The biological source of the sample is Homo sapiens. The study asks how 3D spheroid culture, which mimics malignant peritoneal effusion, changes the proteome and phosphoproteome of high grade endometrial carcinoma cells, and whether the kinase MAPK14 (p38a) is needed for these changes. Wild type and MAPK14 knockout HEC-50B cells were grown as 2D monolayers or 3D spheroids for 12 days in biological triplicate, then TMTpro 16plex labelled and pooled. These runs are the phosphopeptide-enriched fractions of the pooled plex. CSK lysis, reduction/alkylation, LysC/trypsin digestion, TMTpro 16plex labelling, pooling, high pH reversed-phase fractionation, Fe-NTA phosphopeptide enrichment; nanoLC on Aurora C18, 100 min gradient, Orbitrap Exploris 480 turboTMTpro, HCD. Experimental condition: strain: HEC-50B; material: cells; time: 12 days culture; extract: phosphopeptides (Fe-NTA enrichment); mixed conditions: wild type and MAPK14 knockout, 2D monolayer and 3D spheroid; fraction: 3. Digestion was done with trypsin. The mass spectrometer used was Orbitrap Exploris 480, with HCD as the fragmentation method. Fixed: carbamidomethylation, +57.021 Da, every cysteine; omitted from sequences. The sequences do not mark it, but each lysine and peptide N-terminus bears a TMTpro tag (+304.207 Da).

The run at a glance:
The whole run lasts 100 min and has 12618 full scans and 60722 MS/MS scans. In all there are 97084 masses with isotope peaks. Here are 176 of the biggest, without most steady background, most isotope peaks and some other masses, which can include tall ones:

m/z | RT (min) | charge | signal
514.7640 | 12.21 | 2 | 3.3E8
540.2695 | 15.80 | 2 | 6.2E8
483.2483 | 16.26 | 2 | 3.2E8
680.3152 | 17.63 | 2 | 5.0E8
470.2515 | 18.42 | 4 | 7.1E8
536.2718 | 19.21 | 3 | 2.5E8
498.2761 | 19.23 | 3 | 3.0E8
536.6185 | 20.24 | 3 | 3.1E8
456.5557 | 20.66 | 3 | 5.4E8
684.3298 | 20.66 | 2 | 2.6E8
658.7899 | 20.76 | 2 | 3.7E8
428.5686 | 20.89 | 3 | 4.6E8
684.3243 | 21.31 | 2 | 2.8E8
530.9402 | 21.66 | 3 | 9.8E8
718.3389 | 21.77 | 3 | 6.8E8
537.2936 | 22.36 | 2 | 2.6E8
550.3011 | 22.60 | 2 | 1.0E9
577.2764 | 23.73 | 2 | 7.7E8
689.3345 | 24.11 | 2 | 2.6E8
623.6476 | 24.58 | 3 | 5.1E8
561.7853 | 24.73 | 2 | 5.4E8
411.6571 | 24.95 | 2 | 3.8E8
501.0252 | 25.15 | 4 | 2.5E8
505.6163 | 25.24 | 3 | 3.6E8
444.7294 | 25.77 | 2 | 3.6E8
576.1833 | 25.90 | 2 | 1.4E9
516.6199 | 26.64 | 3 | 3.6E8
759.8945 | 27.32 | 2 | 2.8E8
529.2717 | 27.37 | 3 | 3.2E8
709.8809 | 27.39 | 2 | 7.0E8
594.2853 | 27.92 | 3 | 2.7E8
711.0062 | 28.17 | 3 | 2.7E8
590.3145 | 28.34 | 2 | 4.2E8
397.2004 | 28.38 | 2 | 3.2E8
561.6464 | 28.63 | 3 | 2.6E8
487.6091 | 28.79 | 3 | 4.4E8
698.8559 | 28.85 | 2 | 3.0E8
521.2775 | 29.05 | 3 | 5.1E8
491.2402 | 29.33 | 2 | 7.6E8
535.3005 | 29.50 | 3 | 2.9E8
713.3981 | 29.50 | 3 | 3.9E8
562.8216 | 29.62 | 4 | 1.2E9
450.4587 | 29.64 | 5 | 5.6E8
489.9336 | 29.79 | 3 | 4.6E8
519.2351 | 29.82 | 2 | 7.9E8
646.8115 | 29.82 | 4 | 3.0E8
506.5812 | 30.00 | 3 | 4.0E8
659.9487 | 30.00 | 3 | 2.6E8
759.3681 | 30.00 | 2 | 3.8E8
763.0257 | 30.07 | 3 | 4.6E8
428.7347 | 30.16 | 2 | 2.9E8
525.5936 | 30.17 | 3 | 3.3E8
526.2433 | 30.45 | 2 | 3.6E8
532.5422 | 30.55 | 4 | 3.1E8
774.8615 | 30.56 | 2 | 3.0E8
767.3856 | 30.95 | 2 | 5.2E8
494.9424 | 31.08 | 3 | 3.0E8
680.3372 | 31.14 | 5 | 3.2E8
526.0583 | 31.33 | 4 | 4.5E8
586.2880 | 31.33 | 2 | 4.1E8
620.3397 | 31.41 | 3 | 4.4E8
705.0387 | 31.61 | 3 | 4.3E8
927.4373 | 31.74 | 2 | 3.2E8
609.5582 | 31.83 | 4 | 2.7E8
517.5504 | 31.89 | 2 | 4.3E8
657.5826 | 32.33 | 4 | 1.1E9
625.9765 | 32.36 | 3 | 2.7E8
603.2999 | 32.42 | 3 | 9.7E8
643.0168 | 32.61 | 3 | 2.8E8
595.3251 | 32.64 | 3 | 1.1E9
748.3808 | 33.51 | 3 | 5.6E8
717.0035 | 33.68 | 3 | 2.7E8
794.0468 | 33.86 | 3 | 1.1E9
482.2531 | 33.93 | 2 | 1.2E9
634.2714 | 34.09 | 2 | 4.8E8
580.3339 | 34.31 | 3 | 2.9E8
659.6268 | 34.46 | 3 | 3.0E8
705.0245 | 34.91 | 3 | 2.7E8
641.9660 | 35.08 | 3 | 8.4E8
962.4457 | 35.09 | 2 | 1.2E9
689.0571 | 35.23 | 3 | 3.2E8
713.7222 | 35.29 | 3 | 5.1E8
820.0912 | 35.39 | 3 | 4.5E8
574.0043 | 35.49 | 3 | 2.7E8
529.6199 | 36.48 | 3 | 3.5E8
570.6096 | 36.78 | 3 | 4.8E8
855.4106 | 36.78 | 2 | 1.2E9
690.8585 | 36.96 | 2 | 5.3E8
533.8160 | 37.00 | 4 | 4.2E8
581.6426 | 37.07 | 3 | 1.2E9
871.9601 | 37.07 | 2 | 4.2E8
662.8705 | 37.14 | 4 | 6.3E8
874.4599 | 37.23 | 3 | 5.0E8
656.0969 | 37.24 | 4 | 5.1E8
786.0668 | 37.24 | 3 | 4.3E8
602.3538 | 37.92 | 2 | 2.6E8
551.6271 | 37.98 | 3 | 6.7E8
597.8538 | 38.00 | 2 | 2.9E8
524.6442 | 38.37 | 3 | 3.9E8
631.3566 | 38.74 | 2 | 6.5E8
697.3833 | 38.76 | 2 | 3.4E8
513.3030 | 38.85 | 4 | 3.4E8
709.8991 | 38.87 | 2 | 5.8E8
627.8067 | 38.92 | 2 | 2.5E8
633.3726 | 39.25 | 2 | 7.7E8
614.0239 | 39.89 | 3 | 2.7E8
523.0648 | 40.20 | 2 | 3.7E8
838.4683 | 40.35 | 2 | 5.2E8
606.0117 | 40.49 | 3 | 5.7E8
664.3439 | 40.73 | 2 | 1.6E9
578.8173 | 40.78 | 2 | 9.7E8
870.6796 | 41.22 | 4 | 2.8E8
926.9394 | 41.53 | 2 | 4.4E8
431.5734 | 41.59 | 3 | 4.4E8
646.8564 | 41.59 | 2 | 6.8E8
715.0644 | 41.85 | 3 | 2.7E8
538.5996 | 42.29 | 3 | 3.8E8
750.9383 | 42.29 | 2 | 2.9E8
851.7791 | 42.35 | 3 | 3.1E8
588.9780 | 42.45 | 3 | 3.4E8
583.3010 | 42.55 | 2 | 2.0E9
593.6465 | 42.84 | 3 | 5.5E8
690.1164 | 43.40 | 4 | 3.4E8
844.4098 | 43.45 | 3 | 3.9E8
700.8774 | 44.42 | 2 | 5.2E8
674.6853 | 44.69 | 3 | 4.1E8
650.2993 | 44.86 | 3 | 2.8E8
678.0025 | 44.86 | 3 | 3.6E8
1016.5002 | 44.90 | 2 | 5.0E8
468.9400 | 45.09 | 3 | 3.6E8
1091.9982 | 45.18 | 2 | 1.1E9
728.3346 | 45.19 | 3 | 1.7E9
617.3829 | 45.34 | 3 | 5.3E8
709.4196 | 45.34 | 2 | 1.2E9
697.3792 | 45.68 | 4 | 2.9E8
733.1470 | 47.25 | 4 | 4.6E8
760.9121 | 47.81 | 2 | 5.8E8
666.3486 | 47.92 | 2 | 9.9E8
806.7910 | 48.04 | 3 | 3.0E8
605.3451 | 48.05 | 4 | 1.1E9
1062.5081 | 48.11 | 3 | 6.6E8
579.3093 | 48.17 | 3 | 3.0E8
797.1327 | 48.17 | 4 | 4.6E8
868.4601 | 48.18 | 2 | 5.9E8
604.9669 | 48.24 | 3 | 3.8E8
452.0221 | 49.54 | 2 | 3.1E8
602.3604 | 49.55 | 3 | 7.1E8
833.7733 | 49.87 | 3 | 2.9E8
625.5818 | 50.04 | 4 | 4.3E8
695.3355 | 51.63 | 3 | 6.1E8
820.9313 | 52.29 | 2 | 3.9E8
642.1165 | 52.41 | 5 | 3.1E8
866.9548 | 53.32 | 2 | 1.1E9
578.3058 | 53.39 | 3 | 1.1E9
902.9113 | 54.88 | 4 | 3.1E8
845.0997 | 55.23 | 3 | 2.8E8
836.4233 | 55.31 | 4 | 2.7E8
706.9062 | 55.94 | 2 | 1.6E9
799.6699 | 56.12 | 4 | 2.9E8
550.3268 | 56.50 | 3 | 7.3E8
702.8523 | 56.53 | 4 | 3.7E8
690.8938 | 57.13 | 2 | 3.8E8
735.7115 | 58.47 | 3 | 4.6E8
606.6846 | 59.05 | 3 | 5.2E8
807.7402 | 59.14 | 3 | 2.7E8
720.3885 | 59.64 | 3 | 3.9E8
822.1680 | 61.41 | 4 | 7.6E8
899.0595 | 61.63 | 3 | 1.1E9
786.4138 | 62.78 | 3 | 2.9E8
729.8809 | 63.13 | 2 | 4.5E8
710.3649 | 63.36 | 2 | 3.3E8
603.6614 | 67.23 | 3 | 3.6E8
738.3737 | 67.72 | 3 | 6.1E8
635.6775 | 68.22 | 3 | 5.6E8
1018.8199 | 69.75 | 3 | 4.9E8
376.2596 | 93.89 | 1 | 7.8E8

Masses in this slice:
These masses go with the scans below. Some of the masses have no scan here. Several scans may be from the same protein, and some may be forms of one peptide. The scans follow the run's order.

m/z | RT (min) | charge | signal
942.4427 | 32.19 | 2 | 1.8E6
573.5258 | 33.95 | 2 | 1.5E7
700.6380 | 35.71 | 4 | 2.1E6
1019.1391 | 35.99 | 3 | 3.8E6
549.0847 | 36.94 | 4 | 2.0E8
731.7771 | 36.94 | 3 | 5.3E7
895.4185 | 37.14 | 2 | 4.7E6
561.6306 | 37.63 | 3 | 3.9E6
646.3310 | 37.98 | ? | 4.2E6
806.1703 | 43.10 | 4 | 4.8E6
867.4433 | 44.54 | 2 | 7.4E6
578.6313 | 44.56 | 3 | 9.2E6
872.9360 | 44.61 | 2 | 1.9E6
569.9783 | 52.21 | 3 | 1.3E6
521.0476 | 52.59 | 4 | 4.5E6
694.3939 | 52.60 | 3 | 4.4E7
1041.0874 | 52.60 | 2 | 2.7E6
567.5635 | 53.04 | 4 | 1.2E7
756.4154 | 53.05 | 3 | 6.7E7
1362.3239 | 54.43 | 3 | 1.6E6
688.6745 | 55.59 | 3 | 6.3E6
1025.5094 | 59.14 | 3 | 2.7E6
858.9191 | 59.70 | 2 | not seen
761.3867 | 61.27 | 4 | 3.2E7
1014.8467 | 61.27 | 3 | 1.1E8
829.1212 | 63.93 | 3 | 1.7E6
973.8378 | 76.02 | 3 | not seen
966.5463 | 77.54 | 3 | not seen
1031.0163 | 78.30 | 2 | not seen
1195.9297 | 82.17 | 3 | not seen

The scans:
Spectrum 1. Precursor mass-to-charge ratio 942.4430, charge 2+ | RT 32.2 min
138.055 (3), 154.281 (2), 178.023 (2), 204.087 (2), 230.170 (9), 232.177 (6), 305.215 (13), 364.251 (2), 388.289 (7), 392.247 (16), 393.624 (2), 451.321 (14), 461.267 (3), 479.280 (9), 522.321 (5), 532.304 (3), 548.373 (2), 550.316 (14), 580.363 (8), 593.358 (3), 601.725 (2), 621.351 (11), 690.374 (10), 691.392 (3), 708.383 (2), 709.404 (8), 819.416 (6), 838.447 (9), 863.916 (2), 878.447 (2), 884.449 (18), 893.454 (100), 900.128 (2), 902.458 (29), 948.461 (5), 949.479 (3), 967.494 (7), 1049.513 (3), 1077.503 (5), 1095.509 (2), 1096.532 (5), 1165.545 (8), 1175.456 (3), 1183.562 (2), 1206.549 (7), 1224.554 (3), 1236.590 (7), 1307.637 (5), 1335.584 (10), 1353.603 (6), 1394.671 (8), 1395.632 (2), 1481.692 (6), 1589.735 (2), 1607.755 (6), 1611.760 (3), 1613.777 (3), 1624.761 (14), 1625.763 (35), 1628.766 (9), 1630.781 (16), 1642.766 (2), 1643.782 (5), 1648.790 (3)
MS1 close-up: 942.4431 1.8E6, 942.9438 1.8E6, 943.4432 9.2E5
Fragment annotation: y1 at 451.321, y2 at 580.363, y3 at 709.404, y4 at 838.447, y5 at 967.494, y6 at 1096.532, b1 at 392.247, b2 at 479.280, b3 at 550.316, b4 at 621.351, y3-H2O at 691.392, y5-H2O at 949.479, y7-H3PO4 at 1165.545, y8-H3PO4 at 1236.590, y9-H3PO4 at 1307.637, y10-H3PO4 at 1394.671, b2-H2O at 461.267, b3-H2O at 532.304, b5-H3PO4 at 690.374, b6-H3PO4 at 819.416, b7-H3PO4 at 948.461, b8-H3PO4 at 1077.503, b9-H3PO4 at 1206.549, b10-H3PO4 at 1335.584, a1 at 364.251, a3 at 522.321, a4 at 593.358, prec-H3PO4 2+ at 893.454, whole tag at 305.215
Proposed peptides:
* SSAAS(+79.97)EEEEEK (confidence 0.99)

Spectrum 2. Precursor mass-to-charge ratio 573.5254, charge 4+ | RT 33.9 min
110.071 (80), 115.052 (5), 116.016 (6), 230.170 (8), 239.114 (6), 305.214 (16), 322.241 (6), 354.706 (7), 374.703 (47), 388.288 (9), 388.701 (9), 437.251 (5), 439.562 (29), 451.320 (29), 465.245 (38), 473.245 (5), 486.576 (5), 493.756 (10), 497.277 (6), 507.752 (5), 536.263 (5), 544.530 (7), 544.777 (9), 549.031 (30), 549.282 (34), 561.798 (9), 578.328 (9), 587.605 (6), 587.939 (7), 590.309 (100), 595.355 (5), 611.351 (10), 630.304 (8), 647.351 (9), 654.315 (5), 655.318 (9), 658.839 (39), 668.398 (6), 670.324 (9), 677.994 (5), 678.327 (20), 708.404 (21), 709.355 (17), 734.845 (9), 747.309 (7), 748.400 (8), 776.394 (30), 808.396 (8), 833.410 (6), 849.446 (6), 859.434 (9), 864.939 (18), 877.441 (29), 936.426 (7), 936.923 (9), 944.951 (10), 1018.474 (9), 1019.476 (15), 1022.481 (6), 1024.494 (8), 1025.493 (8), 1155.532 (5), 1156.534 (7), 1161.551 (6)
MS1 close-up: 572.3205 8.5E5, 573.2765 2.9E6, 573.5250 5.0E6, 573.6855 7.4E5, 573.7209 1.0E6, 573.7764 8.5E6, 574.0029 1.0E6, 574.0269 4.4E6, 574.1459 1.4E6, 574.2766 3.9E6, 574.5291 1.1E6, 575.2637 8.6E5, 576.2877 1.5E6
Fragment annotation: y1 at 451.320, y2 at 611.351, y3 at 708.404, y3 2+ at 354.706, y5 2+ at 497.277, y6 2+ at 561.798, y7 2+ at 590.309, y8 2+ at 658.839, y8 3+ at 439.562, y9 3+ at 473.245, b1 at 465.245, b2 at 578.328, y11-H3PO4 2+ at 808.396, y12-H3PO4 2+ at 864.939, b3-H3PO4 at 647.351, b4-H3PO4 at 776.394, b5-H3PO4 at 877.441, b6-H3PO4 2+ at 507.752, b7-H3PO4 2+ at 536.263, a1 at 437.251, prec-H3PO4 4+ at 549.031, int(TH) at 239.114, H immonium at 110.071, whole tag at 305.214, prec-H3PO4 4+ M+1 at 549.282
Proposed peptides:
* CLS(+79.97)ETHGEREPCK (confidence 0.99)

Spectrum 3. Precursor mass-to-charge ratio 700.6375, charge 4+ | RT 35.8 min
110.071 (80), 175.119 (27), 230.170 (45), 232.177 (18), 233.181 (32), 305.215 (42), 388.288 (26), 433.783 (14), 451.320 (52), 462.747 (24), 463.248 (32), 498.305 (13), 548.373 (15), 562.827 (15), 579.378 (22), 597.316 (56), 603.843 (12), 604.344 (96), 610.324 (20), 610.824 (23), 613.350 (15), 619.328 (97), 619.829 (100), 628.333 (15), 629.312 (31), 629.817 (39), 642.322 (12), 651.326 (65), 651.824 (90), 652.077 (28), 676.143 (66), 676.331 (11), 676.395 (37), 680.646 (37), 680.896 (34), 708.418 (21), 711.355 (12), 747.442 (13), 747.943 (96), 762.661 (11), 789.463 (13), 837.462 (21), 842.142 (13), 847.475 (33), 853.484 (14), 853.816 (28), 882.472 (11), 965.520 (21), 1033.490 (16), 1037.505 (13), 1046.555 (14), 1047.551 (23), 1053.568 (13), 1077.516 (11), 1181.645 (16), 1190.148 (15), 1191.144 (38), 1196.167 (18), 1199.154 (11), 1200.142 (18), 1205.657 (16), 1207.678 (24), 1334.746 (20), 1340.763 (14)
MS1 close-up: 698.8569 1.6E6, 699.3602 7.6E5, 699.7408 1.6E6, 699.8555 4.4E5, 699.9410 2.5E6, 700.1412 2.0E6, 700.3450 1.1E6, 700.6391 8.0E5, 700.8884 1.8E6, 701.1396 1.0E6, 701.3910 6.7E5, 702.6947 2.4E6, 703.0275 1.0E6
Fragment annotation: y1 at 451.320, y2 at 579.378, y3 at 708.418, y4 at 837.462, y5 at 965.520, y7 2+ at 747.943, b2 2+ at 433.783, b3 2+ at 498.305, b4 2+ at 562.827, b9 2+ at 1046.555, y8-H3PO4 2+ at 789.463, b5-H3PO4 at 1207.678, b5-H3PO4 2+ at 604.344, prec-H3PO4 4+ at 676.143, whole tag at 305.215, prec-H3PO4 4+ M+1 at 676.395
Proposed peptides:
* KEEET(+79.97)PKQEEQK (confidence 0.99)

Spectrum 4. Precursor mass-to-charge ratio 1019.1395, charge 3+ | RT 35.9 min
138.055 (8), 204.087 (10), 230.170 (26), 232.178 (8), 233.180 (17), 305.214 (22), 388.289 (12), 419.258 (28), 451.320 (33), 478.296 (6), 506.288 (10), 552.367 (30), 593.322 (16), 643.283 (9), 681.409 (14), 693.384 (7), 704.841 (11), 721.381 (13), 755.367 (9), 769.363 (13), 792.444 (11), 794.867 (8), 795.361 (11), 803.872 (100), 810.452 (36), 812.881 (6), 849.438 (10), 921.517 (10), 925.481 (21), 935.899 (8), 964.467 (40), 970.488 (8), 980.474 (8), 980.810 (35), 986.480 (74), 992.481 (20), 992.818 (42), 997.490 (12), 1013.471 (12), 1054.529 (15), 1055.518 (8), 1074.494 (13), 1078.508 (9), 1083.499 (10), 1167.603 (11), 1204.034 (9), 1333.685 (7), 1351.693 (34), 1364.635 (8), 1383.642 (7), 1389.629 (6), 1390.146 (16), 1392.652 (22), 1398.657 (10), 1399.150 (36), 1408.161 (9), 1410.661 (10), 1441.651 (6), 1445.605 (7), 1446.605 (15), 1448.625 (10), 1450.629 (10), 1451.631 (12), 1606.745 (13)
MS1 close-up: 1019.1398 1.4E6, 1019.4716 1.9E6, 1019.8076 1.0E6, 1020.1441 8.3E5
Fragment annotation: y1 at 451.320, y2 at 552.367, y3 at 681.409, y4 at 810.452, y5 at 925.481, y6 at 1054.529, y7 at 1167.603, y9 at 1351.693, b1 at 419.258, b2 at 506.288, b3 at 593.322, b4 at 721.381, b5 at 849.438, b6 at 964.467, b7 at 1078.508, b10 2+ at 704.841, b11 2+ at 769.363, y4-H2O at 792.444, y9-H2O at 1333.685, y15-H3PO4 2+ at 997.490, b12-H3PO4 at 1606.745, b12-H3PO4 2+ at 803.872, b14-H2O 2+ at 935.899, b17-H3PO4 2+ at 1074.494, a2 at 478.296, a4 at 693.384, prec-H3PO4 3+ at 986.480, prec-NH3 3+ at 1013.471, whole tag at 305.214
Proposed peptides:
* NSSQQDNSSRES(+79.97)PSLEDEETK (confidence 0.98)

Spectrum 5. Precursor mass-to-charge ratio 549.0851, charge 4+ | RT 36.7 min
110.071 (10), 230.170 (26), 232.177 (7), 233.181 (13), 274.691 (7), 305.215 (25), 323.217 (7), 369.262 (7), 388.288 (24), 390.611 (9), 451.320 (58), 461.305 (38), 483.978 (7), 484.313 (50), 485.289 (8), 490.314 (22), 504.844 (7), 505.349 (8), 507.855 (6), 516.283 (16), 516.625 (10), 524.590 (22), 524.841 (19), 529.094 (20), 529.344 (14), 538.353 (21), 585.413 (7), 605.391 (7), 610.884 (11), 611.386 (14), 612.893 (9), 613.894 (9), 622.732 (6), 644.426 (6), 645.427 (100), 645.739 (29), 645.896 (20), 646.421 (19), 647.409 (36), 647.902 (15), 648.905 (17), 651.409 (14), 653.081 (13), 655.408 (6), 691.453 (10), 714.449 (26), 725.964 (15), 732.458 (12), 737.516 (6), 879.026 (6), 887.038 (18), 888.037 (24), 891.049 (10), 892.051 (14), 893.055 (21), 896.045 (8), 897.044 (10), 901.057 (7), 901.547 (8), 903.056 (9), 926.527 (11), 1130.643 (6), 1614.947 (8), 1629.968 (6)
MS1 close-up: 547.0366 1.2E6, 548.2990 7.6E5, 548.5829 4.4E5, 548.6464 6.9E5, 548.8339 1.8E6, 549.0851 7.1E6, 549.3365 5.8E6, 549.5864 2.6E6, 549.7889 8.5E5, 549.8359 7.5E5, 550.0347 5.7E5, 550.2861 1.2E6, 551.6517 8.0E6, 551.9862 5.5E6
Fragment annotation: y1 at 451.320, y2 2+ at 274.691, y3 at 645.427, y3 2+ at 323.217, b1 at 737.516, b1 2+ at 369.262, b2 2+ at 585.413, b2 3+ at 390.611, b4 2+ at 691.453, b4 3+ at 461.305, y4-H3PO4 at 714.449, y6-H3PO4 at 926.527, b5-H3PO4 2+ at 725.964, prec-H3PO4 4+ at 524.590, whole tag at 305.215, prec-H3PO4 4+ M+1 at 524.841
Proposed peptides:
* KKPDS(+79.97)PPK (confidence 0.99)

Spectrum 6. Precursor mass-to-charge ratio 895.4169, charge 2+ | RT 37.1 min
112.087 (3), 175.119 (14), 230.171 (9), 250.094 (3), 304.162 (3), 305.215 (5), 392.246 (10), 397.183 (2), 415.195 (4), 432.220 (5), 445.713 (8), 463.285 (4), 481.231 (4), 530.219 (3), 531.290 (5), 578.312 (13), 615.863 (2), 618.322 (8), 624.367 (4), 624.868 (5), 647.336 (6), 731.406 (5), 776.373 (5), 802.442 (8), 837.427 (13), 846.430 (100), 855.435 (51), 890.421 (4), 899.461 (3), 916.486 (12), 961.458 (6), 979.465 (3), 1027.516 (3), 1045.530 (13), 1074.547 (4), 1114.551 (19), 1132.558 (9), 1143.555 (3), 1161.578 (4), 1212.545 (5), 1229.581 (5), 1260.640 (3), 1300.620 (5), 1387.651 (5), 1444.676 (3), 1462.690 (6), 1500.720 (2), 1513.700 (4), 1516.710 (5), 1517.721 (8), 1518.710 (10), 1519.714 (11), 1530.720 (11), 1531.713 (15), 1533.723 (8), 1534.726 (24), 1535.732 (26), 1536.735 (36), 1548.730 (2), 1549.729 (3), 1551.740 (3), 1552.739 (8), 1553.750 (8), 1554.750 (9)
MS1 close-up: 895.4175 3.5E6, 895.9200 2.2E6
Fragment annotation: y1 at 175.119, y2 at 304.162, y3 at 432.220, y4 at 531.290, y5 at 618.322, y6 at 731.406, y7 at 802.442, y8 at 916.486, y9 at 1045.530, b1 at 392.246, b2 at 463.285, b3 at 578.312, y3-NH3 at 415.195, y8-NH3 at 899.461, y9-H2O at 1027.516, y10-H3PO4 at 1114.551, y11-H3PO4 at 1229.581, y12-H3PO4 at 1300.620, b4-H3PO4 at 647.336, b5-H3PO4 at 776.373, b6-H3PO4 at 890.421, b7-H3PO4 at 961.458, b8-H3PO4 at 1074.547, b9-H3PO4 at 1161.578, b10-H3PO4 at 1260.640, prec-H3PO4 2+ at 846.430, R-NH3 immonium at 112.087, whole tag at 305.215
Proposed peptides:
* SADS(+79.97)ENALSVQER (confidence 0.99)

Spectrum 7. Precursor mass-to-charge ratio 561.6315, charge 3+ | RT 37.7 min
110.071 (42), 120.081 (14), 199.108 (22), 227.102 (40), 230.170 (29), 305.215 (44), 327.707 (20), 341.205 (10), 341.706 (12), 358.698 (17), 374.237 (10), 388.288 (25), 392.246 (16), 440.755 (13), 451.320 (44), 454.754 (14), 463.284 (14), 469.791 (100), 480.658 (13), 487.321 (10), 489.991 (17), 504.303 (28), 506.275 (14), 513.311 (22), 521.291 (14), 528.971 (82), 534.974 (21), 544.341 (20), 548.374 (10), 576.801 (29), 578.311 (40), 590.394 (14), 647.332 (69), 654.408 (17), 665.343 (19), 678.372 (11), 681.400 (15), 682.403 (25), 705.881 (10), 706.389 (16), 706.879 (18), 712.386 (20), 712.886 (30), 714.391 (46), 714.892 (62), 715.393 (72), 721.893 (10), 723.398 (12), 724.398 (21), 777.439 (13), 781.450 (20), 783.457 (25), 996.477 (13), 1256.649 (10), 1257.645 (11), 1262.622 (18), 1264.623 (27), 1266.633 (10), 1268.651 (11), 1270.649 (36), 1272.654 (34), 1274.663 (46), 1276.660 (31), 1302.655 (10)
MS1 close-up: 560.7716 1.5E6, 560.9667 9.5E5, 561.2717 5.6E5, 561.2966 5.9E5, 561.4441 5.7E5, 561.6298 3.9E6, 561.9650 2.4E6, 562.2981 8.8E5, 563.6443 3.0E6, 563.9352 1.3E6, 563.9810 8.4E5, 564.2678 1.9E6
Fragment annotation: y1 at 451.320, y5 2+ at 469.791, b1 at 392.246, b2 at 463.284, b3 at 578.311, y2-NH3 at 590.394, y6-H3PO4 2+ at 504.303, b4-H3PO4 at 647.332, prec-H3PO4 3+ at 528.971, F immonium at 120.081, whole tag at 305.215
Proposed peptides:
* SADS(+79.97)PSFRK (confidence 0.95)

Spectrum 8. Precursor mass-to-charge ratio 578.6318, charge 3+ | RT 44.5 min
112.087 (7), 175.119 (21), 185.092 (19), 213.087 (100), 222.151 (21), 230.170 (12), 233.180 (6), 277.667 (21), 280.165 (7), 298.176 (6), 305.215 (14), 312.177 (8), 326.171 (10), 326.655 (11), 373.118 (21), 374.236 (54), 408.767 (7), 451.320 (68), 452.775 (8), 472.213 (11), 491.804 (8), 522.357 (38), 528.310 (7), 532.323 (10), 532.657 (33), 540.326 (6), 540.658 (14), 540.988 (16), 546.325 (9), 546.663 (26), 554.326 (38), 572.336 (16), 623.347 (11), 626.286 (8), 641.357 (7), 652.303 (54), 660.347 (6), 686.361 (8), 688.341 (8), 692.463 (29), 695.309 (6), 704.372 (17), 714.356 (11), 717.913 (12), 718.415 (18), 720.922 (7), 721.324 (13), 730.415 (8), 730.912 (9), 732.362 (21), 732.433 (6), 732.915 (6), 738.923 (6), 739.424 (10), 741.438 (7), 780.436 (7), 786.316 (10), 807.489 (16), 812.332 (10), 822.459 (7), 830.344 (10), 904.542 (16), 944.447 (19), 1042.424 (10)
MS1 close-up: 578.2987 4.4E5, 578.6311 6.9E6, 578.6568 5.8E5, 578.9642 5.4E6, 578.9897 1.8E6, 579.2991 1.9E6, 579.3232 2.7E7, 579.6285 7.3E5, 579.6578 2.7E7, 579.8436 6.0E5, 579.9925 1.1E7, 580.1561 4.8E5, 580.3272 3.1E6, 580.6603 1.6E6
Fragment annotation: y1 at 451.320, y2 at 522.357, y4 at 692.463, y5 at 807.489, y6 at 904.542, y6 2+ at 452.775, b1 at 472.213, b4 at 830.344, b6 at 1042.424, b3-H3PO4 at 572.336, b3-H2O at 652.303, b4-H3PO4 at 732.362, b4-H2O at 812.332, b6-H3PO4 at 944.447, int(PDL) at 326.171, int(CPD) at 373.118, whole tag at 305.215
Proposed peptides:
* S(+79.97)PTCPDLGAK (confidence 0.99)

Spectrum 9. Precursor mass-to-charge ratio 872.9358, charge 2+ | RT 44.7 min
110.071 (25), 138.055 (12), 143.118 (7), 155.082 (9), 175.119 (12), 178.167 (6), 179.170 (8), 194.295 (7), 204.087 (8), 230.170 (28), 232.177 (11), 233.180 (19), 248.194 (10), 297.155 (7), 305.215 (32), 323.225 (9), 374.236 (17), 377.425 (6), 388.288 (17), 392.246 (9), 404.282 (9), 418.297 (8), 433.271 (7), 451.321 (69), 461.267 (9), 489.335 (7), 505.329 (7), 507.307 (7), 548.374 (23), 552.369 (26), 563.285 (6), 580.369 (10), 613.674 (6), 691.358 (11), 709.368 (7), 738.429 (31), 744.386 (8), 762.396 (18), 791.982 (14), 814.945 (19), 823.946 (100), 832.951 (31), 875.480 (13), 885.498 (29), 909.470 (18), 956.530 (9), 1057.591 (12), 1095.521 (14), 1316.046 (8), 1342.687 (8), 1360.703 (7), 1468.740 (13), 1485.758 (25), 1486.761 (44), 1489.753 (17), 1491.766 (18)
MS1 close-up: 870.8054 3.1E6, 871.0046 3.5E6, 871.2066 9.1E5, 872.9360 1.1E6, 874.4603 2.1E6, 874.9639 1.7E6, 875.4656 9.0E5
Fragment annotation: y1 at 451.321, y2 at 552.369, y4 at 738.429, y5 at 885.498, y6 at 956.530, y7 at 1057.591, b1 at 392.246, b2-H3PO4 at 461.267, b4-H3PO4 at 691.358, b5-H3PO4 at 762.396, b6-H3PO4 at 909.470, b8-H3PO4 at 1095.521, prec-H3PO4 2+ at 823.946, whole tag at 305.215
Proposed peptides:
* SS(+79.97)ETAFGETK (confidence 0.70)
* S(+79.97)SETAFGETK (confidence 0.25)
The site of the modification is ambiguous.

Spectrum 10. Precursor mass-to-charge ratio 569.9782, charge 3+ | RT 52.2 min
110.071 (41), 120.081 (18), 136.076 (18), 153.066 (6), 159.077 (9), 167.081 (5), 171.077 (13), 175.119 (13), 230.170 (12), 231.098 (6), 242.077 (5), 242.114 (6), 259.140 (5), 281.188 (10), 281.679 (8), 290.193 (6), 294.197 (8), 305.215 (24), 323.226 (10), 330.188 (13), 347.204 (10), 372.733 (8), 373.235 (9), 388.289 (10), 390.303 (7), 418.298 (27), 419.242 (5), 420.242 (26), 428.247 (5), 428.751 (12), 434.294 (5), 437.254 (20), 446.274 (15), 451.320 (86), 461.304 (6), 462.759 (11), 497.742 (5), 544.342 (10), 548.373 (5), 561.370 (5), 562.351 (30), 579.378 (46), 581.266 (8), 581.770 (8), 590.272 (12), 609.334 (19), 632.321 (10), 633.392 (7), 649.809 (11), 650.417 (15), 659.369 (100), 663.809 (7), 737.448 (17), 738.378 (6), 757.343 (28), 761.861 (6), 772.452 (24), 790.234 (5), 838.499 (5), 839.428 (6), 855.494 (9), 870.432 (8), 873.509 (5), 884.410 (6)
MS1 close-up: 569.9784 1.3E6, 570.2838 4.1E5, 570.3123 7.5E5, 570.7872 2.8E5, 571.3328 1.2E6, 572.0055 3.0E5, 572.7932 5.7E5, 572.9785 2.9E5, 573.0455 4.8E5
Fragment annotation: y1 at 451.320, y2 at 579.378, y2 2+ at 290.193, y3 at 650.417, y4 at 737.448, y5 at 838.499, b1 at 418.298, b4 at 757.343, b5 at 870.432, y1-NH3 at 434.294, y2-H2O at 561.370, y2-NH3 at 562.351, y2-NH3 2+ at 281.679, y3-NH3 at 633.392, b3-H3PO4 at 544.342, b4-H3PO4 at 659.369, b5-H3PO4 at 772.452, a1 at 390.303, int(SA) at 159.077, whole tag at 305.215
Proposed peptides:
* LGS(+79.97)DLTSAQK (confidence 0.99)

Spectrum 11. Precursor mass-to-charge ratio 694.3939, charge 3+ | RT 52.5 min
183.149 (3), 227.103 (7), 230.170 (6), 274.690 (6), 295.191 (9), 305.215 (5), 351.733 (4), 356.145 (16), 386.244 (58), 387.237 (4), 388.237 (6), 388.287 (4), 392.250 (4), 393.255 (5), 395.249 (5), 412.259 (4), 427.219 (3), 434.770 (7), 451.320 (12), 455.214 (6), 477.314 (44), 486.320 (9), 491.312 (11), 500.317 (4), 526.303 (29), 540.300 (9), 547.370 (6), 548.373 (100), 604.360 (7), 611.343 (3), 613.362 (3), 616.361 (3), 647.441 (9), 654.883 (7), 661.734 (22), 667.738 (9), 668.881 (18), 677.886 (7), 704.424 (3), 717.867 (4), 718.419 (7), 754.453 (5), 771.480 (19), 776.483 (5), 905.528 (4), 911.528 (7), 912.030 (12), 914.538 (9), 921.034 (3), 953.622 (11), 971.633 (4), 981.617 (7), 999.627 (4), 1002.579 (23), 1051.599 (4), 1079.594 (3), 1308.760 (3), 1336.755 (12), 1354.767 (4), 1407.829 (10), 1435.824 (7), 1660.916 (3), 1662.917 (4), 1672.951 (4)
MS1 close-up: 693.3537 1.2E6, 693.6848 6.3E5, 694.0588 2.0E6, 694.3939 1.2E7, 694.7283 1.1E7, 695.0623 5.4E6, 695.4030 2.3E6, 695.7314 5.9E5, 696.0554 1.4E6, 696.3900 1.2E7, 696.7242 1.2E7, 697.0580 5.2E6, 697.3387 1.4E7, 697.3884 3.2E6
Fragment annotation: y1 at 451.320, y2 at 548.373, y2 2+ at 274.690, y3 at 647.441, y4 at 776.483, y5 at 905.528, y6 at 1002.579, b2 2+ at 295.191, b3 2+ at 351.733, b6 at 1079.594, b6 2+ at 540.300, b9 2+ at 717.867, b4-H3PO4 at 771.480, b4-H3PO4 2+ at 386.244, b5-H3PO4 2+ at 434.770, b6-H3PO4 at 981.617, b6-H3PO4 2+ at 491.312, b8-H3PO4 2+ at 604.360, b9-H3PO4 at 1336.755, b9-H3PO4 2+ at 668.881, b10-H3PO4 at 1435.824, b10-H3PO4 2+ at 718.419, a6 at 1051.599, prec-H3PO4 3+ at 661.734, int(PE) at 227.103, int(PEE) at 356.145, int(PEEV) at 455.214, whole tag at 305.215
Proposed peptides:
* QRLS(+79.97)PIPEEVPK (confidence 0.99)

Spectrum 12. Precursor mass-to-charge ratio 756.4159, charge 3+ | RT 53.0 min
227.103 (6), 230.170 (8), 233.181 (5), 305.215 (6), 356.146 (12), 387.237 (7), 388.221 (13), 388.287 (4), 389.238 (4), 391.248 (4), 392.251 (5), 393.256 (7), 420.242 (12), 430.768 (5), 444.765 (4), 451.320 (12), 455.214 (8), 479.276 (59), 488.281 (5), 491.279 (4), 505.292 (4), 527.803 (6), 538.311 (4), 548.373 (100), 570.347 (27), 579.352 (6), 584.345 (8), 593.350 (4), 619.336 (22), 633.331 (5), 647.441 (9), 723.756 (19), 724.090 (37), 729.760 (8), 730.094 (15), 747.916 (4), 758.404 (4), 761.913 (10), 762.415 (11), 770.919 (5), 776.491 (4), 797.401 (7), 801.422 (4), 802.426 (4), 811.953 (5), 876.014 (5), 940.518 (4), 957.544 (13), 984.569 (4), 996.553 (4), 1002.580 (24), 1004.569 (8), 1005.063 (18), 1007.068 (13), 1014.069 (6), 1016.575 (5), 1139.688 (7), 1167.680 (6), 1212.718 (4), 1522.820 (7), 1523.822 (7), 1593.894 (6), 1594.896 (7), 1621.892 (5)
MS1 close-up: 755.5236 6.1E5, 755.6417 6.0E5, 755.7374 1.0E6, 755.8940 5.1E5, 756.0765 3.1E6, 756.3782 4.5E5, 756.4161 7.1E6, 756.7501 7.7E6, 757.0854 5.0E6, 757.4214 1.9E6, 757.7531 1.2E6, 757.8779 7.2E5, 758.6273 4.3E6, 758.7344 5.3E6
Compared with scan 11, the neutral mass is about 186.07 Da heavier. Recurring here: that scan's y1, y2, y3, y4 and y6. Shifted by that mass, divided by the ion's charge: that scan's b2 2+ to 388.221 (b4 2+ here), b3 2+ to 444.765 (b5 2+ here), b6 2+ to 633.331 (b8 2+ here).
Fragment annotation: y1 at 451.320, y2 at 548.373, y3 at 647.441, y4 at 776.491, y6 at 1002.580, y8 at 1212.718, b1 at 420.242, b2 at 491.279, b3 at 619.336, b4 2+ at 388.221, b5 2+ at 444.765, b8 2+ at 633.331, y6-H2O at 984.569, b6-H3PO4 at 957.544, b6-H3PO4 2+ at 479.276, b7-H3PO4 2+ at 527.803, b8-H3PO4 at 1167.680, b8-H3PO4 2+ at 584.345, b11-H3PO4 at 1522.820, b11-H3PO4 2+ at 761.913, b12-H3PO4 at 1621.892, prec-H3PO4 3+ at 723.756, int(PE) at 227.103, int(PEE) at 356.146, int(PEEV) at 455.214, whole tag at 305.215, prec-H3PO4 3+ M+1 at 724.090, b11-H3PO4 2+ M+1 at 762.415, b11-H3PO4 M+1 at 1523.822
Proposed peptides:
* DAQRLS(+79.97)PIPEEVPK (confidence 0.99)

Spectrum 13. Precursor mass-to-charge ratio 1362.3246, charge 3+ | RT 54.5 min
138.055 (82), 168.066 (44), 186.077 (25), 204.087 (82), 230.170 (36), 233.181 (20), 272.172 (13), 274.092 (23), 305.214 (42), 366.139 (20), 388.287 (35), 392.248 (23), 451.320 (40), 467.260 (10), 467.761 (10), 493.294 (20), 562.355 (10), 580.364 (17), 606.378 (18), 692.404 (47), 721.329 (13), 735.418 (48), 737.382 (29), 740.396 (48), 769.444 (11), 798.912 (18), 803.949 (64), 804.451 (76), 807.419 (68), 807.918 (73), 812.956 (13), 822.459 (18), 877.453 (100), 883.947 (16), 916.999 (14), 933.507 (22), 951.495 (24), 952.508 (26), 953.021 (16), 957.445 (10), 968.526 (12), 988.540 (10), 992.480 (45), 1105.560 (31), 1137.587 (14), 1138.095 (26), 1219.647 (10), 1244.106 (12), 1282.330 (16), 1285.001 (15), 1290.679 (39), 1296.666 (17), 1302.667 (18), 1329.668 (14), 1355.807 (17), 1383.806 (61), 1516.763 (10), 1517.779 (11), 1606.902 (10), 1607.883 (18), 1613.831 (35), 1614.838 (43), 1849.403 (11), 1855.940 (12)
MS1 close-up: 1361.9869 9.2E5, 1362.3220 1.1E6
Fragment annotation: y1 at 451.320, y2 at 580.364, y3 at 740.396, y4 at 877.453, y5 at 992.480, y6 at 1105.560, y10 at 1516.763, y11 at 1613.831, y11 2+ at 807.419, b1 at 392.248, b2 at 493.294, b3 at 606.378, b4 at 735.418, b5 at 822.459, b6 at 951.495, b7 at 1383.806, b7 2+ at 692.404, b9 2+ at 769.444, y2-H2O at 562.355, y11-NH3 2+ at 798.912, b5-H2O at 804.451, b10-H3PO4 at 1606.902, b10-H3PO4 2+ at 803.949, b12-H3PO4 2+ at 916.999, b13-H3PO4 2+ at 952.508, a7 at 1355.807, whole tag at 305.214, y11 2+ M+1 at 807.918, y10 M+1 at 1517.779, y11 M+1 at 1614.838
Proposed peptides:
* STLESEKPGS(+79.97)PEAAETS(+79.97)PPSNIIDHCEK at M+2 (confidence 0.95)

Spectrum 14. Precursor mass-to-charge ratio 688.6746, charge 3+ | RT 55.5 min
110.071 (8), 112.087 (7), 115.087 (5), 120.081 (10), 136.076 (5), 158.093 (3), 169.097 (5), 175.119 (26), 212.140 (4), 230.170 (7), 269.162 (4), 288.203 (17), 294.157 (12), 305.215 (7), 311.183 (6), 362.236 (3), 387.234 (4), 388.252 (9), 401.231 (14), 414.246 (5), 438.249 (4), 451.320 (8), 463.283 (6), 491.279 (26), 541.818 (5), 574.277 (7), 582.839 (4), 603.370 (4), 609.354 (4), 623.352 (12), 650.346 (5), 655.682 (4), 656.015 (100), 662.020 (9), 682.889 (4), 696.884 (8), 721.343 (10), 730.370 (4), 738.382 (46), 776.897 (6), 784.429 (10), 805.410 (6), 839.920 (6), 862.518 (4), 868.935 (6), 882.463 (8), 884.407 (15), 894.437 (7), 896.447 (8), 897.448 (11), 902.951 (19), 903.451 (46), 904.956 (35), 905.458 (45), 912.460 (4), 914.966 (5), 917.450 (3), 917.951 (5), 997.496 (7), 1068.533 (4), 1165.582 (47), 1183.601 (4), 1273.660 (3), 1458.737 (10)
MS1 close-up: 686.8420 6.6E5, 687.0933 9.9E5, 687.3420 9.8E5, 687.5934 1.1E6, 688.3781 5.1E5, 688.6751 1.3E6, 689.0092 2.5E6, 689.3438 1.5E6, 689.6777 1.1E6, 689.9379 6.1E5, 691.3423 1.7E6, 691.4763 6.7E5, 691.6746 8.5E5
Fragment annotation: y1 at 175.119, y2 at 288.203, b1 at 362.236, b2 at 491.279, b5 2+ at 401.231, b8 2+ at 541.818, b9 2+ at 623.352, b10 2+ at 696.884, b11 2+ at 776.897, b12 2+ at 805.410, y1-NH3 at 158.093, y4-H3PO4 at 414.246, y5-H3PO4 at 574.277, y6-H3PO4 at 721.343, y7-H3PO4 at 884.407, y8-H3PO4 at 997.496, y9-H3PO4 at 1068.533, y10-H3PO4 at 1165.582, y13-H3PO4 2+ at 738.382, b5-NH3 at 784.429, b13-H3PO4 2+ at 839.920, a2 at 463.283, prec-H3PO4 3+ at 656.015, int(PA) at 169.097, int(PGR) at 311.183, R-NH3 immonium at 112.087, F immonium at 120.081, Y immonium at 136.076, whole tag at 305.215
Proposed peptides:
* GEPGRPALYFCGS(+79.97)IR (confidence 0.99)

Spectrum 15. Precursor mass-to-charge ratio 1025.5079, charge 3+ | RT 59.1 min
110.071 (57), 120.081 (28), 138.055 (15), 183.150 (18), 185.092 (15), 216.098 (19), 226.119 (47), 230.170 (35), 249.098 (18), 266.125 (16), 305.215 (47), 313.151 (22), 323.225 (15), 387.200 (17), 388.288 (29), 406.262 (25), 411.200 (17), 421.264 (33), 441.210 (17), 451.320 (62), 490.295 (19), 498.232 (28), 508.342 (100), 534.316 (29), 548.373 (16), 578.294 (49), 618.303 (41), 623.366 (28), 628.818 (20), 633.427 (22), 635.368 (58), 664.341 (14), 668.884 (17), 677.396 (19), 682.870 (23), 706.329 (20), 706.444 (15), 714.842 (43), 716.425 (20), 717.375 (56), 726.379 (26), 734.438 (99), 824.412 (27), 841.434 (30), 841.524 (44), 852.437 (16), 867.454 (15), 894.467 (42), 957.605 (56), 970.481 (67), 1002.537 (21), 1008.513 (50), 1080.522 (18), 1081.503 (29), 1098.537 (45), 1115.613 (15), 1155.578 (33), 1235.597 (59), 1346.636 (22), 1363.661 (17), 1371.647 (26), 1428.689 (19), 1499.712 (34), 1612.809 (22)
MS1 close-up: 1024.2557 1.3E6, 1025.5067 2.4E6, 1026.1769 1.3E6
Fragment annotation: y1 at 451.320, y2 at 508.342, y3 at 623.366, y4 at 841.434, y5 at 970.481, y6 at 1098.537, y7 at 1235.597, y7 2+ at 618.303, y8 at 1363.661, y12 2+ at 852.437, b1 at 406.262, b2 at 534.316, b3 at 635.368, b4 at 734.438, b5 at 894.467, b6 at 1008.513, b7 at 1155.578, b9 at 1371.647, b11 at 1499.712, b12 at 1612.809, y4-NH3 at 824.412, y6-H2O at 1080.522, y6-NH3 at 1081.503, y8-NH3 at 1346.636, b4-H2O at 716.425, a4 at 706.444, int(QH) at 266.125, H immonium at 110.071, F immonium at 120.081, whole tag at 305.215
Proposed peptides:
* TQTVCNFTDGALVQHQEW(+31.99)DGK (confidence 0.90)

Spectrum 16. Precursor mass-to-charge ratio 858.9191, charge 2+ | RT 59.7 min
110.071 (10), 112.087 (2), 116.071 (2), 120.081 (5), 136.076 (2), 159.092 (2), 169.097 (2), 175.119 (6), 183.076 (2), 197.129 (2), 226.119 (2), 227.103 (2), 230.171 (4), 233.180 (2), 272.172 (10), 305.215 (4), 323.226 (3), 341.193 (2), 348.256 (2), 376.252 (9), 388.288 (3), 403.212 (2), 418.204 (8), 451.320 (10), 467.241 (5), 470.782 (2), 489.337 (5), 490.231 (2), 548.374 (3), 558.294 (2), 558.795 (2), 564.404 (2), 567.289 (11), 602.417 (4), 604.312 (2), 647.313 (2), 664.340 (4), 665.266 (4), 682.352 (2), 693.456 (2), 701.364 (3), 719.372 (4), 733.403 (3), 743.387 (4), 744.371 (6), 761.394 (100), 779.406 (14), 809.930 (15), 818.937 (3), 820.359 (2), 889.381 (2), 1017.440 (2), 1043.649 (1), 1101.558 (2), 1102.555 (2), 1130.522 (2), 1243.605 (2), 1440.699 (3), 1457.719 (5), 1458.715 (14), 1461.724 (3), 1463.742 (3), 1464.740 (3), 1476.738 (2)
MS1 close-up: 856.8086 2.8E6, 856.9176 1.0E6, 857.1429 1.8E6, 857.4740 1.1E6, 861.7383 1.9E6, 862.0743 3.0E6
Fragment annotation: y1 at 175.119, y3 at 418.204, y6 at 820.359, b1 at 376.252, b2 at 489.337, b3 at 602.417, y7-H3PO4 at 889.381, y8-H3PO4 at 1017.440, y9-H3PO4 at 1130.522, y10-H3PO4 at 1243.605, a1 at 348.256, prec-H3PO4 2+ at 809.930, R-NH3 immonium at 112.087, W immonium at 159.092, whole tag at 305.215
Proposed peptides:
* AILQS(+79.97)WTDNER (confidence 0.98)

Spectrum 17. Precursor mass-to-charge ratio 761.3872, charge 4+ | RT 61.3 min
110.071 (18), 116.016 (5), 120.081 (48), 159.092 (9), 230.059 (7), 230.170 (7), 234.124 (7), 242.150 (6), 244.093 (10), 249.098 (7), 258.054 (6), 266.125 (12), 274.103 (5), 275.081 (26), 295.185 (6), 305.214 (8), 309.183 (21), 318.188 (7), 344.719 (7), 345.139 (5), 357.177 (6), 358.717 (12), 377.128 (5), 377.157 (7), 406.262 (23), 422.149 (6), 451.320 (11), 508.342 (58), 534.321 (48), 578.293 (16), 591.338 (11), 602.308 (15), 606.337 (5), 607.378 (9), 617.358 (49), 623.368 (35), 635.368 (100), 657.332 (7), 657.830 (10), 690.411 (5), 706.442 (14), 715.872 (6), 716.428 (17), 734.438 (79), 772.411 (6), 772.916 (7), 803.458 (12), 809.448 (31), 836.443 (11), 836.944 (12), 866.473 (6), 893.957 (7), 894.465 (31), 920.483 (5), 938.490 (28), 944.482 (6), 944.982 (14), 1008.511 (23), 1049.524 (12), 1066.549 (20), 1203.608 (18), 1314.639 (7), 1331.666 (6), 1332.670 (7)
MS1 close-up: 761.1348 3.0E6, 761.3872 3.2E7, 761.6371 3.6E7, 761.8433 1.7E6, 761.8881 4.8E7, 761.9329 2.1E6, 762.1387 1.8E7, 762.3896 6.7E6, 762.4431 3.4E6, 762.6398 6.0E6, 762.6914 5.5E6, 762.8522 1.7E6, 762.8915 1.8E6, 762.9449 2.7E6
Compared with scan 15, the neutral mass is about 31.98 Da lighter. The peaks in common include that scan's b2, b3, b4, b5, b6, y1, y2 and y3. Shifted by that mass, divided by the ion's charge: that scan's y4 to 809.448, y5 to 938.490, y6 to 1066.549, y7 to 1203.608, y7 2+ to 602.308.
Fragment annotation: y1 at 451.320, y2 at 508.342, y3 at 623.368, y4 at 809.448, y5 at 938.490, y6 at 1066.549, y7 at 1203.608, y7 2+ at 602.308, y8 at 1331.666, y9 2+ at 715.872, y10 2+ at 772.411, y12 2+ at 836.443, y13 2+ at 893.957, y14 2+ at 944.482, b1 at 406.262, b2 at 534.321, b3 at 635.368, b4 at 734.438, b5 at 894.465, b6 at 1008.511, y3-NH3 at 606.337, y5-H2O at 920.483, y6-NH3 at 1049.524, y8-NH3 at 1314.639, y8-H2O 2+ at 657.332, y8-NH3 2+ at 657.830, b3-H2O at 617.358, b4-H2O at 716.428, a3 at 607.378, a4 at 706.442, a5 at 866.473, int(GAL) at 242.150, int(DGA) at 244.093, int(QH) at 266.125, int(TDG) at 274.103, int(CN) at 275.081, int(TDGA) at 345.139, int(DGAL) at 357.177, int(CNF) at 422.149, H immonium at 110.071, F immonium at 120.081, W immonium at 159.092, whole tag at 305.214, y10 2+ M+1 at 772.916, y12 2+ M+1 at 836.944, y14 2+ M+1 at 944.982, y8 M+1 at 1332.670
Proposed peptides:
* TQTVCNFTDGALVQHQEWDGK (confidence 0.99)

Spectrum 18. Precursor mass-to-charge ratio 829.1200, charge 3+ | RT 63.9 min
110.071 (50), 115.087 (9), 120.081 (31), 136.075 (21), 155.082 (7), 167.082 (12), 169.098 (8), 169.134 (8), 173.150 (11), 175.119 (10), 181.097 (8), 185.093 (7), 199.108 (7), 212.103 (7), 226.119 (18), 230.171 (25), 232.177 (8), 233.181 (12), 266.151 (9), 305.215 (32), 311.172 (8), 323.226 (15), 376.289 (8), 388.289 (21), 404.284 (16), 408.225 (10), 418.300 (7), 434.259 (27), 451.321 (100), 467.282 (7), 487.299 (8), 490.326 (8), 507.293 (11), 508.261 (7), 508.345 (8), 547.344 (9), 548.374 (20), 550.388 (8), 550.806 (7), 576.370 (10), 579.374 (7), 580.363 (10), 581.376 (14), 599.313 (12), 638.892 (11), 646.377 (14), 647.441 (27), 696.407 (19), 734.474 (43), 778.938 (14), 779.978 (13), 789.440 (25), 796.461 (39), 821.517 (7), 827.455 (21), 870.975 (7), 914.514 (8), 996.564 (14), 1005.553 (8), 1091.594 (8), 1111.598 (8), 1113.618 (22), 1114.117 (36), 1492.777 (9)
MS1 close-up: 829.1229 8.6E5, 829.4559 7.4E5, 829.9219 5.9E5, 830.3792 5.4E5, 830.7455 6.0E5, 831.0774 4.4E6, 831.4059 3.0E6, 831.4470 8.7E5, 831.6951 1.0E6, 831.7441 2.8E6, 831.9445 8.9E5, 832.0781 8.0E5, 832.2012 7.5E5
Fragment annotation: y1 at 451.321, y2 at 550.388, y3 at 647.441, y4 at 734.474, y6 at 996.564, y7 at 1111.598, b1 at 434.259, b2 at 547.344, b3 2+ at 490.326, b5-H3PO4 2+ at 581.376, b6-H3PO4 2+ at 638.892, b7-H3PO4 2+ at 696.407, b9-H3PO4 2+ at 827.455, b10-H3PO4 2+ at 870.975, prec-H3PO4 3+ at 796.461, F immonium at 120.081, whole tag at 305.215
Proposed peptides:
* EIKLS(+79.97)DDFDSPVK (confidence 0.99)

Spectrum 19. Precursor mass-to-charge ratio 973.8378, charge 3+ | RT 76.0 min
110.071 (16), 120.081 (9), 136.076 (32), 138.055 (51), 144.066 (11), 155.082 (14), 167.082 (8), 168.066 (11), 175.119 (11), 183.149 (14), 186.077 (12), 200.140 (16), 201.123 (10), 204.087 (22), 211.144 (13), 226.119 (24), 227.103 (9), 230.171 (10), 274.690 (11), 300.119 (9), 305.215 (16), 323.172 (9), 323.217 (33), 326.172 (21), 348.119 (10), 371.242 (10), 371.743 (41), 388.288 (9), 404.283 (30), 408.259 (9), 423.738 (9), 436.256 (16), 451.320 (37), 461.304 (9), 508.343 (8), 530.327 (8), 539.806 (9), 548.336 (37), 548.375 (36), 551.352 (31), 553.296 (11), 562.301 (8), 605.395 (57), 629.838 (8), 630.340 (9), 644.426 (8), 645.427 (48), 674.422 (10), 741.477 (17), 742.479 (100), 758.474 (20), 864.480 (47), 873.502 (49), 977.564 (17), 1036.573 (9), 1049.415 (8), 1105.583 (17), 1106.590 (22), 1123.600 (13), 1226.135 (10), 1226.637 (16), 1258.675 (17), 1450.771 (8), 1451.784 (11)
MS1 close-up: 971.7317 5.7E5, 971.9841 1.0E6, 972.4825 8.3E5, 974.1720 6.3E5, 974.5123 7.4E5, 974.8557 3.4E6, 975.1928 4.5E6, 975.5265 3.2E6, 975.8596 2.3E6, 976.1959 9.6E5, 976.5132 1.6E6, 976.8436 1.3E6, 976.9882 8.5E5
Fragment annotation: y1 at 451.320, y2 at 508.343, y3 at 605.395, b1 at 404.283, b2 at 461.304, b3 at 548.336, b5 at 758.474, b6 at 873.502, b7 at 1036.573, b8 at 1123.600, b11 at 1450.771, y4-H3PO4 at 674.422, y10-H3PO4 at 1258.675, y10-H3PO4 2+ at 629.838, b3-H2O at 530.327, b8-H2O at 1105.583, int(PLD) at 326.172, Y immonium at 136.076, whole tag at 305.215, y10-H3PO4 2+ M+1 at 630.340, b8-H2O M+1 at 1106.590, b11 M+1 at 1451.784
Proposed peptides:
* VGSPLDYSLVDLPSTNGQS(+79.97)PGK (confidence 0.95)

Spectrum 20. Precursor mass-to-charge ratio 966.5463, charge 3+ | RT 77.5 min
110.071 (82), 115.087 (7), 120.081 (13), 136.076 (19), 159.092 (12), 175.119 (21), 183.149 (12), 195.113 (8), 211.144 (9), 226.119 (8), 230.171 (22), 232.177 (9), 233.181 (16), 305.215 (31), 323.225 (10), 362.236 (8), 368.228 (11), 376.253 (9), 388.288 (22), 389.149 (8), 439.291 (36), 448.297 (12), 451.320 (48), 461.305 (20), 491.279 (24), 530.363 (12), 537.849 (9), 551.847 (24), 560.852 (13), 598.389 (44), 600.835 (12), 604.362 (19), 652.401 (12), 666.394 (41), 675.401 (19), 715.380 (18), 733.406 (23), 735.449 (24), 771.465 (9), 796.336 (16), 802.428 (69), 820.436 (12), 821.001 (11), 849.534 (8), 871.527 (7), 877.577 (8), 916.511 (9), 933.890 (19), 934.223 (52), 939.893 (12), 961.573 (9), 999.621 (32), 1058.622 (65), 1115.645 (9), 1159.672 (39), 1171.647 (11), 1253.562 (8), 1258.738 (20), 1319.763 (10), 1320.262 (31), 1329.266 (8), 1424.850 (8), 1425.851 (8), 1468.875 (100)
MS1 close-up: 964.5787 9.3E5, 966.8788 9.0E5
Fragment annotation: y1 at 175.119, y9 at 961.573, y10 at 1058.622, y11 at 1159.672, y12 at 1258.738, y14 at 1468.875, y16 2+ at 999.621, b1 at 362.236, b2 at 491.279, b3 at 604.362, b4 at 733.406, b7 2+ at 715.380, b5-H3PO4 at 802.428, b7-H3PO4 2+ at 666.394, b9-H3PO4 2+ at 771.465, b10-H3PO4 2+ at 821.001, b11-H3PO4 2+ at 871.527, prec-H3PO4 3+ at 933.890, int(PL-CO) at 183.149, int(PL) at 211.144, int(PK) at 530.363, whole tag at 305.215, prec-H3PO4 3+ M+1 at 934.223
Proposed peptides:
* GELES(+79.97)PKPLVTPGSTLTLLTR (confidence 0.99)

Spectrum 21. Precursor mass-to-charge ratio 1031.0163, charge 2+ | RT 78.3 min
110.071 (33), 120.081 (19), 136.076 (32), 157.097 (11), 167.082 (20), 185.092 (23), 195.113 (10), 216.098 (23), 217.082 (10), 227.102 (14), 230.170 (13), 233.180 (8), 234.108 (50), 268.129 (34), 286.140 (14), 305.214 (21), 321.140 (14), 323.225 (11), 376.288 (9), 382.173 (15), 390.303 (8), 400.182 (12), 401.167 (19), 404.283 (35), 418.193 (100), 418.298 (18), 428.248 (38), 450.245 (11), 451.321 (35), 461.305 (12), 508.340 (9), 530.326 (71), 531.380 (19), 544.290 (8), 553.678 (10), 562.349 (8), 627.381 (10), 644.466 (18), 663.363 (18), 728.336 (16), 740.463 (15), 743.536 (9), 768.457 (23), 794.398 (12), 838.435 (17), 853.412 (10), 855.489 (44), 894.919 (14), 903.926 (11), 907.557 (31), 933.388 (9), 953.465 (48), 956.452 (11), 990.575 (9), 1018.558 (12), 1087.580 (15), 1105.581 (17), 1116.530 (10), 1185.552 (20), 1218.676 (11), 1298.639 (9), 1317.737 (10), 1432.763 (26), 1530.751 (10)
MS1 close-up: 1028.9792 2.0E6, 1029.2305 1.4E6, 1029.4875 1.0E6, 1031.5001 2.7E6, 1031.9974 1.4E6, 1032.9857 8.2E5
Fragment annotation: y2 at 234.108, y3 at 321.140, y4 at 418.193, b1 at 404.283, b2 at 461.305, b5 at 838.435, b6 at 953.465, b7 at 1116.530, b11 at 1530.751, y2-H2O at 216.098, y2-NH3 at 217.082, y4-H2O at 400.182, y4-NH3 at 401.167, b3-H3PO4 at 530.326, b4-H3PO4 at 627.381, b5-H3PO4 at 740.463, b6-H3PO4 at 855.489, b7-H3PO4 at 1018.558, b8-H3PO4 at 1105.581, b8-H2O at 1185.552, b9-H3PO4 at 1218.676, b9-H2O at 1298.639, b10-H3PO4 at 1317.737, b11-H3PO4 at 1432.763, a1 at 376.288, int(PS-CO) at 157.097, int(PS-H2O) at 167.082, int(PS) at 185.092, int(PST-H2O) at 268.129, int(PST) at 286.140, Y immonium at 136.076, whole tag at 305.214
Proposed peptides:
* VGS(+79.97)PLDYSLVDLPSTN (confidence 0.90)

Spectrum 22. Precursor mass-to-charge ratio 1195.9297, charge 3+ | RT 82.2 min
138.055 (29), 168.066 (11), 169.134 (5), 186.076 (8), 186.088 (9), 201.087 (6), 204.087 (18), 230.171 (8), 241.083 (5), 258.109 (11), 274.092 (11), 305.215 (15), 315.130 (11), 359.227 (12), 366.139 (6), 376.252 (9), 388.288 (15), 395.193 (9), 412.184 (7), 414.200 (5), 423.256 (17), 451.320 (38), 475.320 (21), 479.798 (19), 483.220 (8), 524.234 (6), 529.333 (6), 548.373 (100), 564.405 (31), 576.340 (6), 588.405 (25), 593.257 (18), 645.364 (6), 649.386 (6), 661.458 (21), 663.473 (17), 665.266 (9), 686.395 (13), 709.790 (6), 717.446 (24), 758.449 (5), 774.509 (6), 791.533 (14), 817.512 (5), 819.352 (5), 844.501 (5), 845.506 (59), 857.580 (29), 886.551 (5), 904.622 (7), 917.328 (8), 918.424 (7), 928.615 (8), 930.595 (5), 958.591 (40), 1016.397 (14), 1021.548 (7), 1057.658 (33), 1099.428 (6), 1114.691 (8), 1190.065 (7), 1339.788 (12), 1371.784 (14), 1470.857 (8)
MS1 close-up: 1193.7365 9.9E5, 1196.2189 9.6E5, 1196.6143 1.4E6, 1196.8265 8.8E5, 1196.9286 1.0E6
Fragment annotation: y1 at 451.320, y2 at 564.405, y3 at 663.473, y4 at 791.533, y5 at 904.622, b2 at 576.340, y4-NH3 at 774.509, b3-H2O at 645.364, b4-H2O at 758.449, whole tag at 305.215
Proposed peptides:
* RDSICSSVSLESS(+79.97)AAETQEEMLQVLK (confidence 0.15)
* RDSICSSVSLES(+79.97)SAAETQEEMLQVLK (confidence 0.15)
* RDSICSSVSLESSAAET(+79.97)QEEMLQVLK (confidence 0.15)
* RDSICSSVS(+79.97)LESSAAETQEEMLQVLK (confidence 0.05)
The site of the modification is ambiguous.

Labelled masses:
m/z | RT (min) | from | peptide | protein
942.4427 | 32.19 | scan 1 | SSAAS(+79.97)EEEEEK | RSF1
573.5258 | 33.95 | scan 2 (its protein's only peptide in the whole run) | CLS(+79.97)ETHGEREPCK | CBX4 (rests on one peptide)
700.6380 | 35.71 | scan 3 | KEEET(+79.97)PKQEEQK | RSF1
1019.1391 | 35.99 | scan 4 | NSSQQDNSSRES(+79.97)PSLEDEETK | RSF1
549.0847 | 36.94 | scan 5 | KKPDS(+79.97)PPK | RSF1
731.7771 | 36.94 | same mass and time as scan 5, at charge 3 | KKPDS(+79.97)PPK | RSF1
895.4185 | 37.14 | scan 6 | SADS(+79.97)ENALSVQER | MAP3K3
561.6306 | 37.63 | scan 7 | SADS(+79.97)PSFRK | MAP3K3
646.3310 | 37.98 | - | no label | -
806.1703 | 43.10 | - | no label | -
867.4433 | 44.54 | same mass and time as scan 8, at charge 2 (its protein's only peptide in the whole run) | S(+79.97)PTCPDLGAK | CBX4 (rests on one peptide)
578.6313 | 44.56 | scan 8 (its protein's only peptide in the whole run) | S(+79.97)PTCPDLGAK | CBX4 (rests on one peptide)
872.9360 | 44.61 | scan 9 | SS(+79.97)ETAFGETK (site uncertain) | AZI2
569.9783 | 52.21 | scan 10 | LGS(+79.97)DLTSAQK | GOLGA3
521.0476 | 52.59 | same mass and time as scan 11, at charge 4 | QRLS(+79.97)PIPEEVPK | RSF1
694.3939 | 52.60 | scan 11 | QRLS(+79.97)PIPEEVPK | RSF1
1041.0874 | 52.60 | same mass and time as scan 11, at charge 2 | QRLS(+79.97)PIPEEVPK | RSF1
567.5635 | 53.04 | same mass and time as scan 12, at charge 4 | DAQRLS(+79.97)PIPEEVPK | RSF1
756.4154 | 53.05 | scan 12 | DAQRLS(+79.97)PIPEEVPK | RSF1
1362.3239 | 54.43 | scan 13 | STLESEKPGS(+79.97)PEAAETS(+79.97)PPSNIIDHCEK at M+2 | RSF1
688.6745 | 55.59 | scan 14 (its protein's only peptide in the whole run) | GEPGRPALYFCGS(+79.97)IR | DNPH1 (rests on one peptide)
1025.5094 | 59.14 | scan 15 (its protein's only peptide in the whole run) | TQTVCNFTDGALVQHQEW(+31.99)DGK | FABP5 (or a close relative) (rests on one peptide)
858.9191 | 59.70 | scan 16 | AILQS(+79.97)WTDNER | AZI2
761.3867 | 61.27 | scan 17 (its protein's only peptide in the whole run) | TQTVCNFTDGALVQHQEWDGK | FABP5 (or a close relative) (rests on one peptide)
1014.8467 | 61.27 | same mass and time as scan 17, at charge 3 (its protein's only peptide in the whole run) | TQTVCNFTDGALVQHQEWDGK | FABP5 (or a close relative) (rests on one peptide)
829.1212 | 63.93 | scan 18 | EIKLS(+79.97)DDFDSPVK | RSF1
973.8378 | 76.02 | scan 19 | VGSPLDYSLVDLPSTNGQS(+79.97)PGK | RSF1
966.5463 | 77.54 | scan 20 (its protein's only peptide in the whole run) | GELES(+79.97)PKPLVTPGSTLTLLTR | TGIF2 (rests on one peptide)
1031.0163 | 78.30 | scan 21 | VGS(+79.97)PLDYSLVDLPSTN | RSF1
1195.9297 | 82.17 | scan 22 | RDSICSSVSLESS(+79.97)AAETQEEMLQVLK (only a guess) | GOLGA3, if the peptide is right

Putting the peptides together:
- Scans 1, 3, 4, 5, 11, 12, 13, 18, 19 and 21: 10 peptides of Remodeling and spacing factor 1 (RSF1, Q96T23). These scans cover residues 216-248, 388-400, 599-640, 744-751, 870-880 and 1357-1378 of its 1441 residues.
- Scans 2 and 8: 2 peptides of E3 SUMO-protein ligase CBX4 (CBX4, O00257). These scans cover residues 182-191 and 413-425 of its 560 residues.
- Scans 6 and 7: 2 peptides of Mitogen-activated protein kinase kinase kinase 3 (MAP3K3, Q99759). These scans cover residues 234-242 and 337-349 of its 626 residues.
- Scans 9 and 16: 2 peptides of 5-azacytidine-induced protein 2 (AZI2, Q9H6S1). These scans cover residues 314-324 and 357-366 of its 392 residues.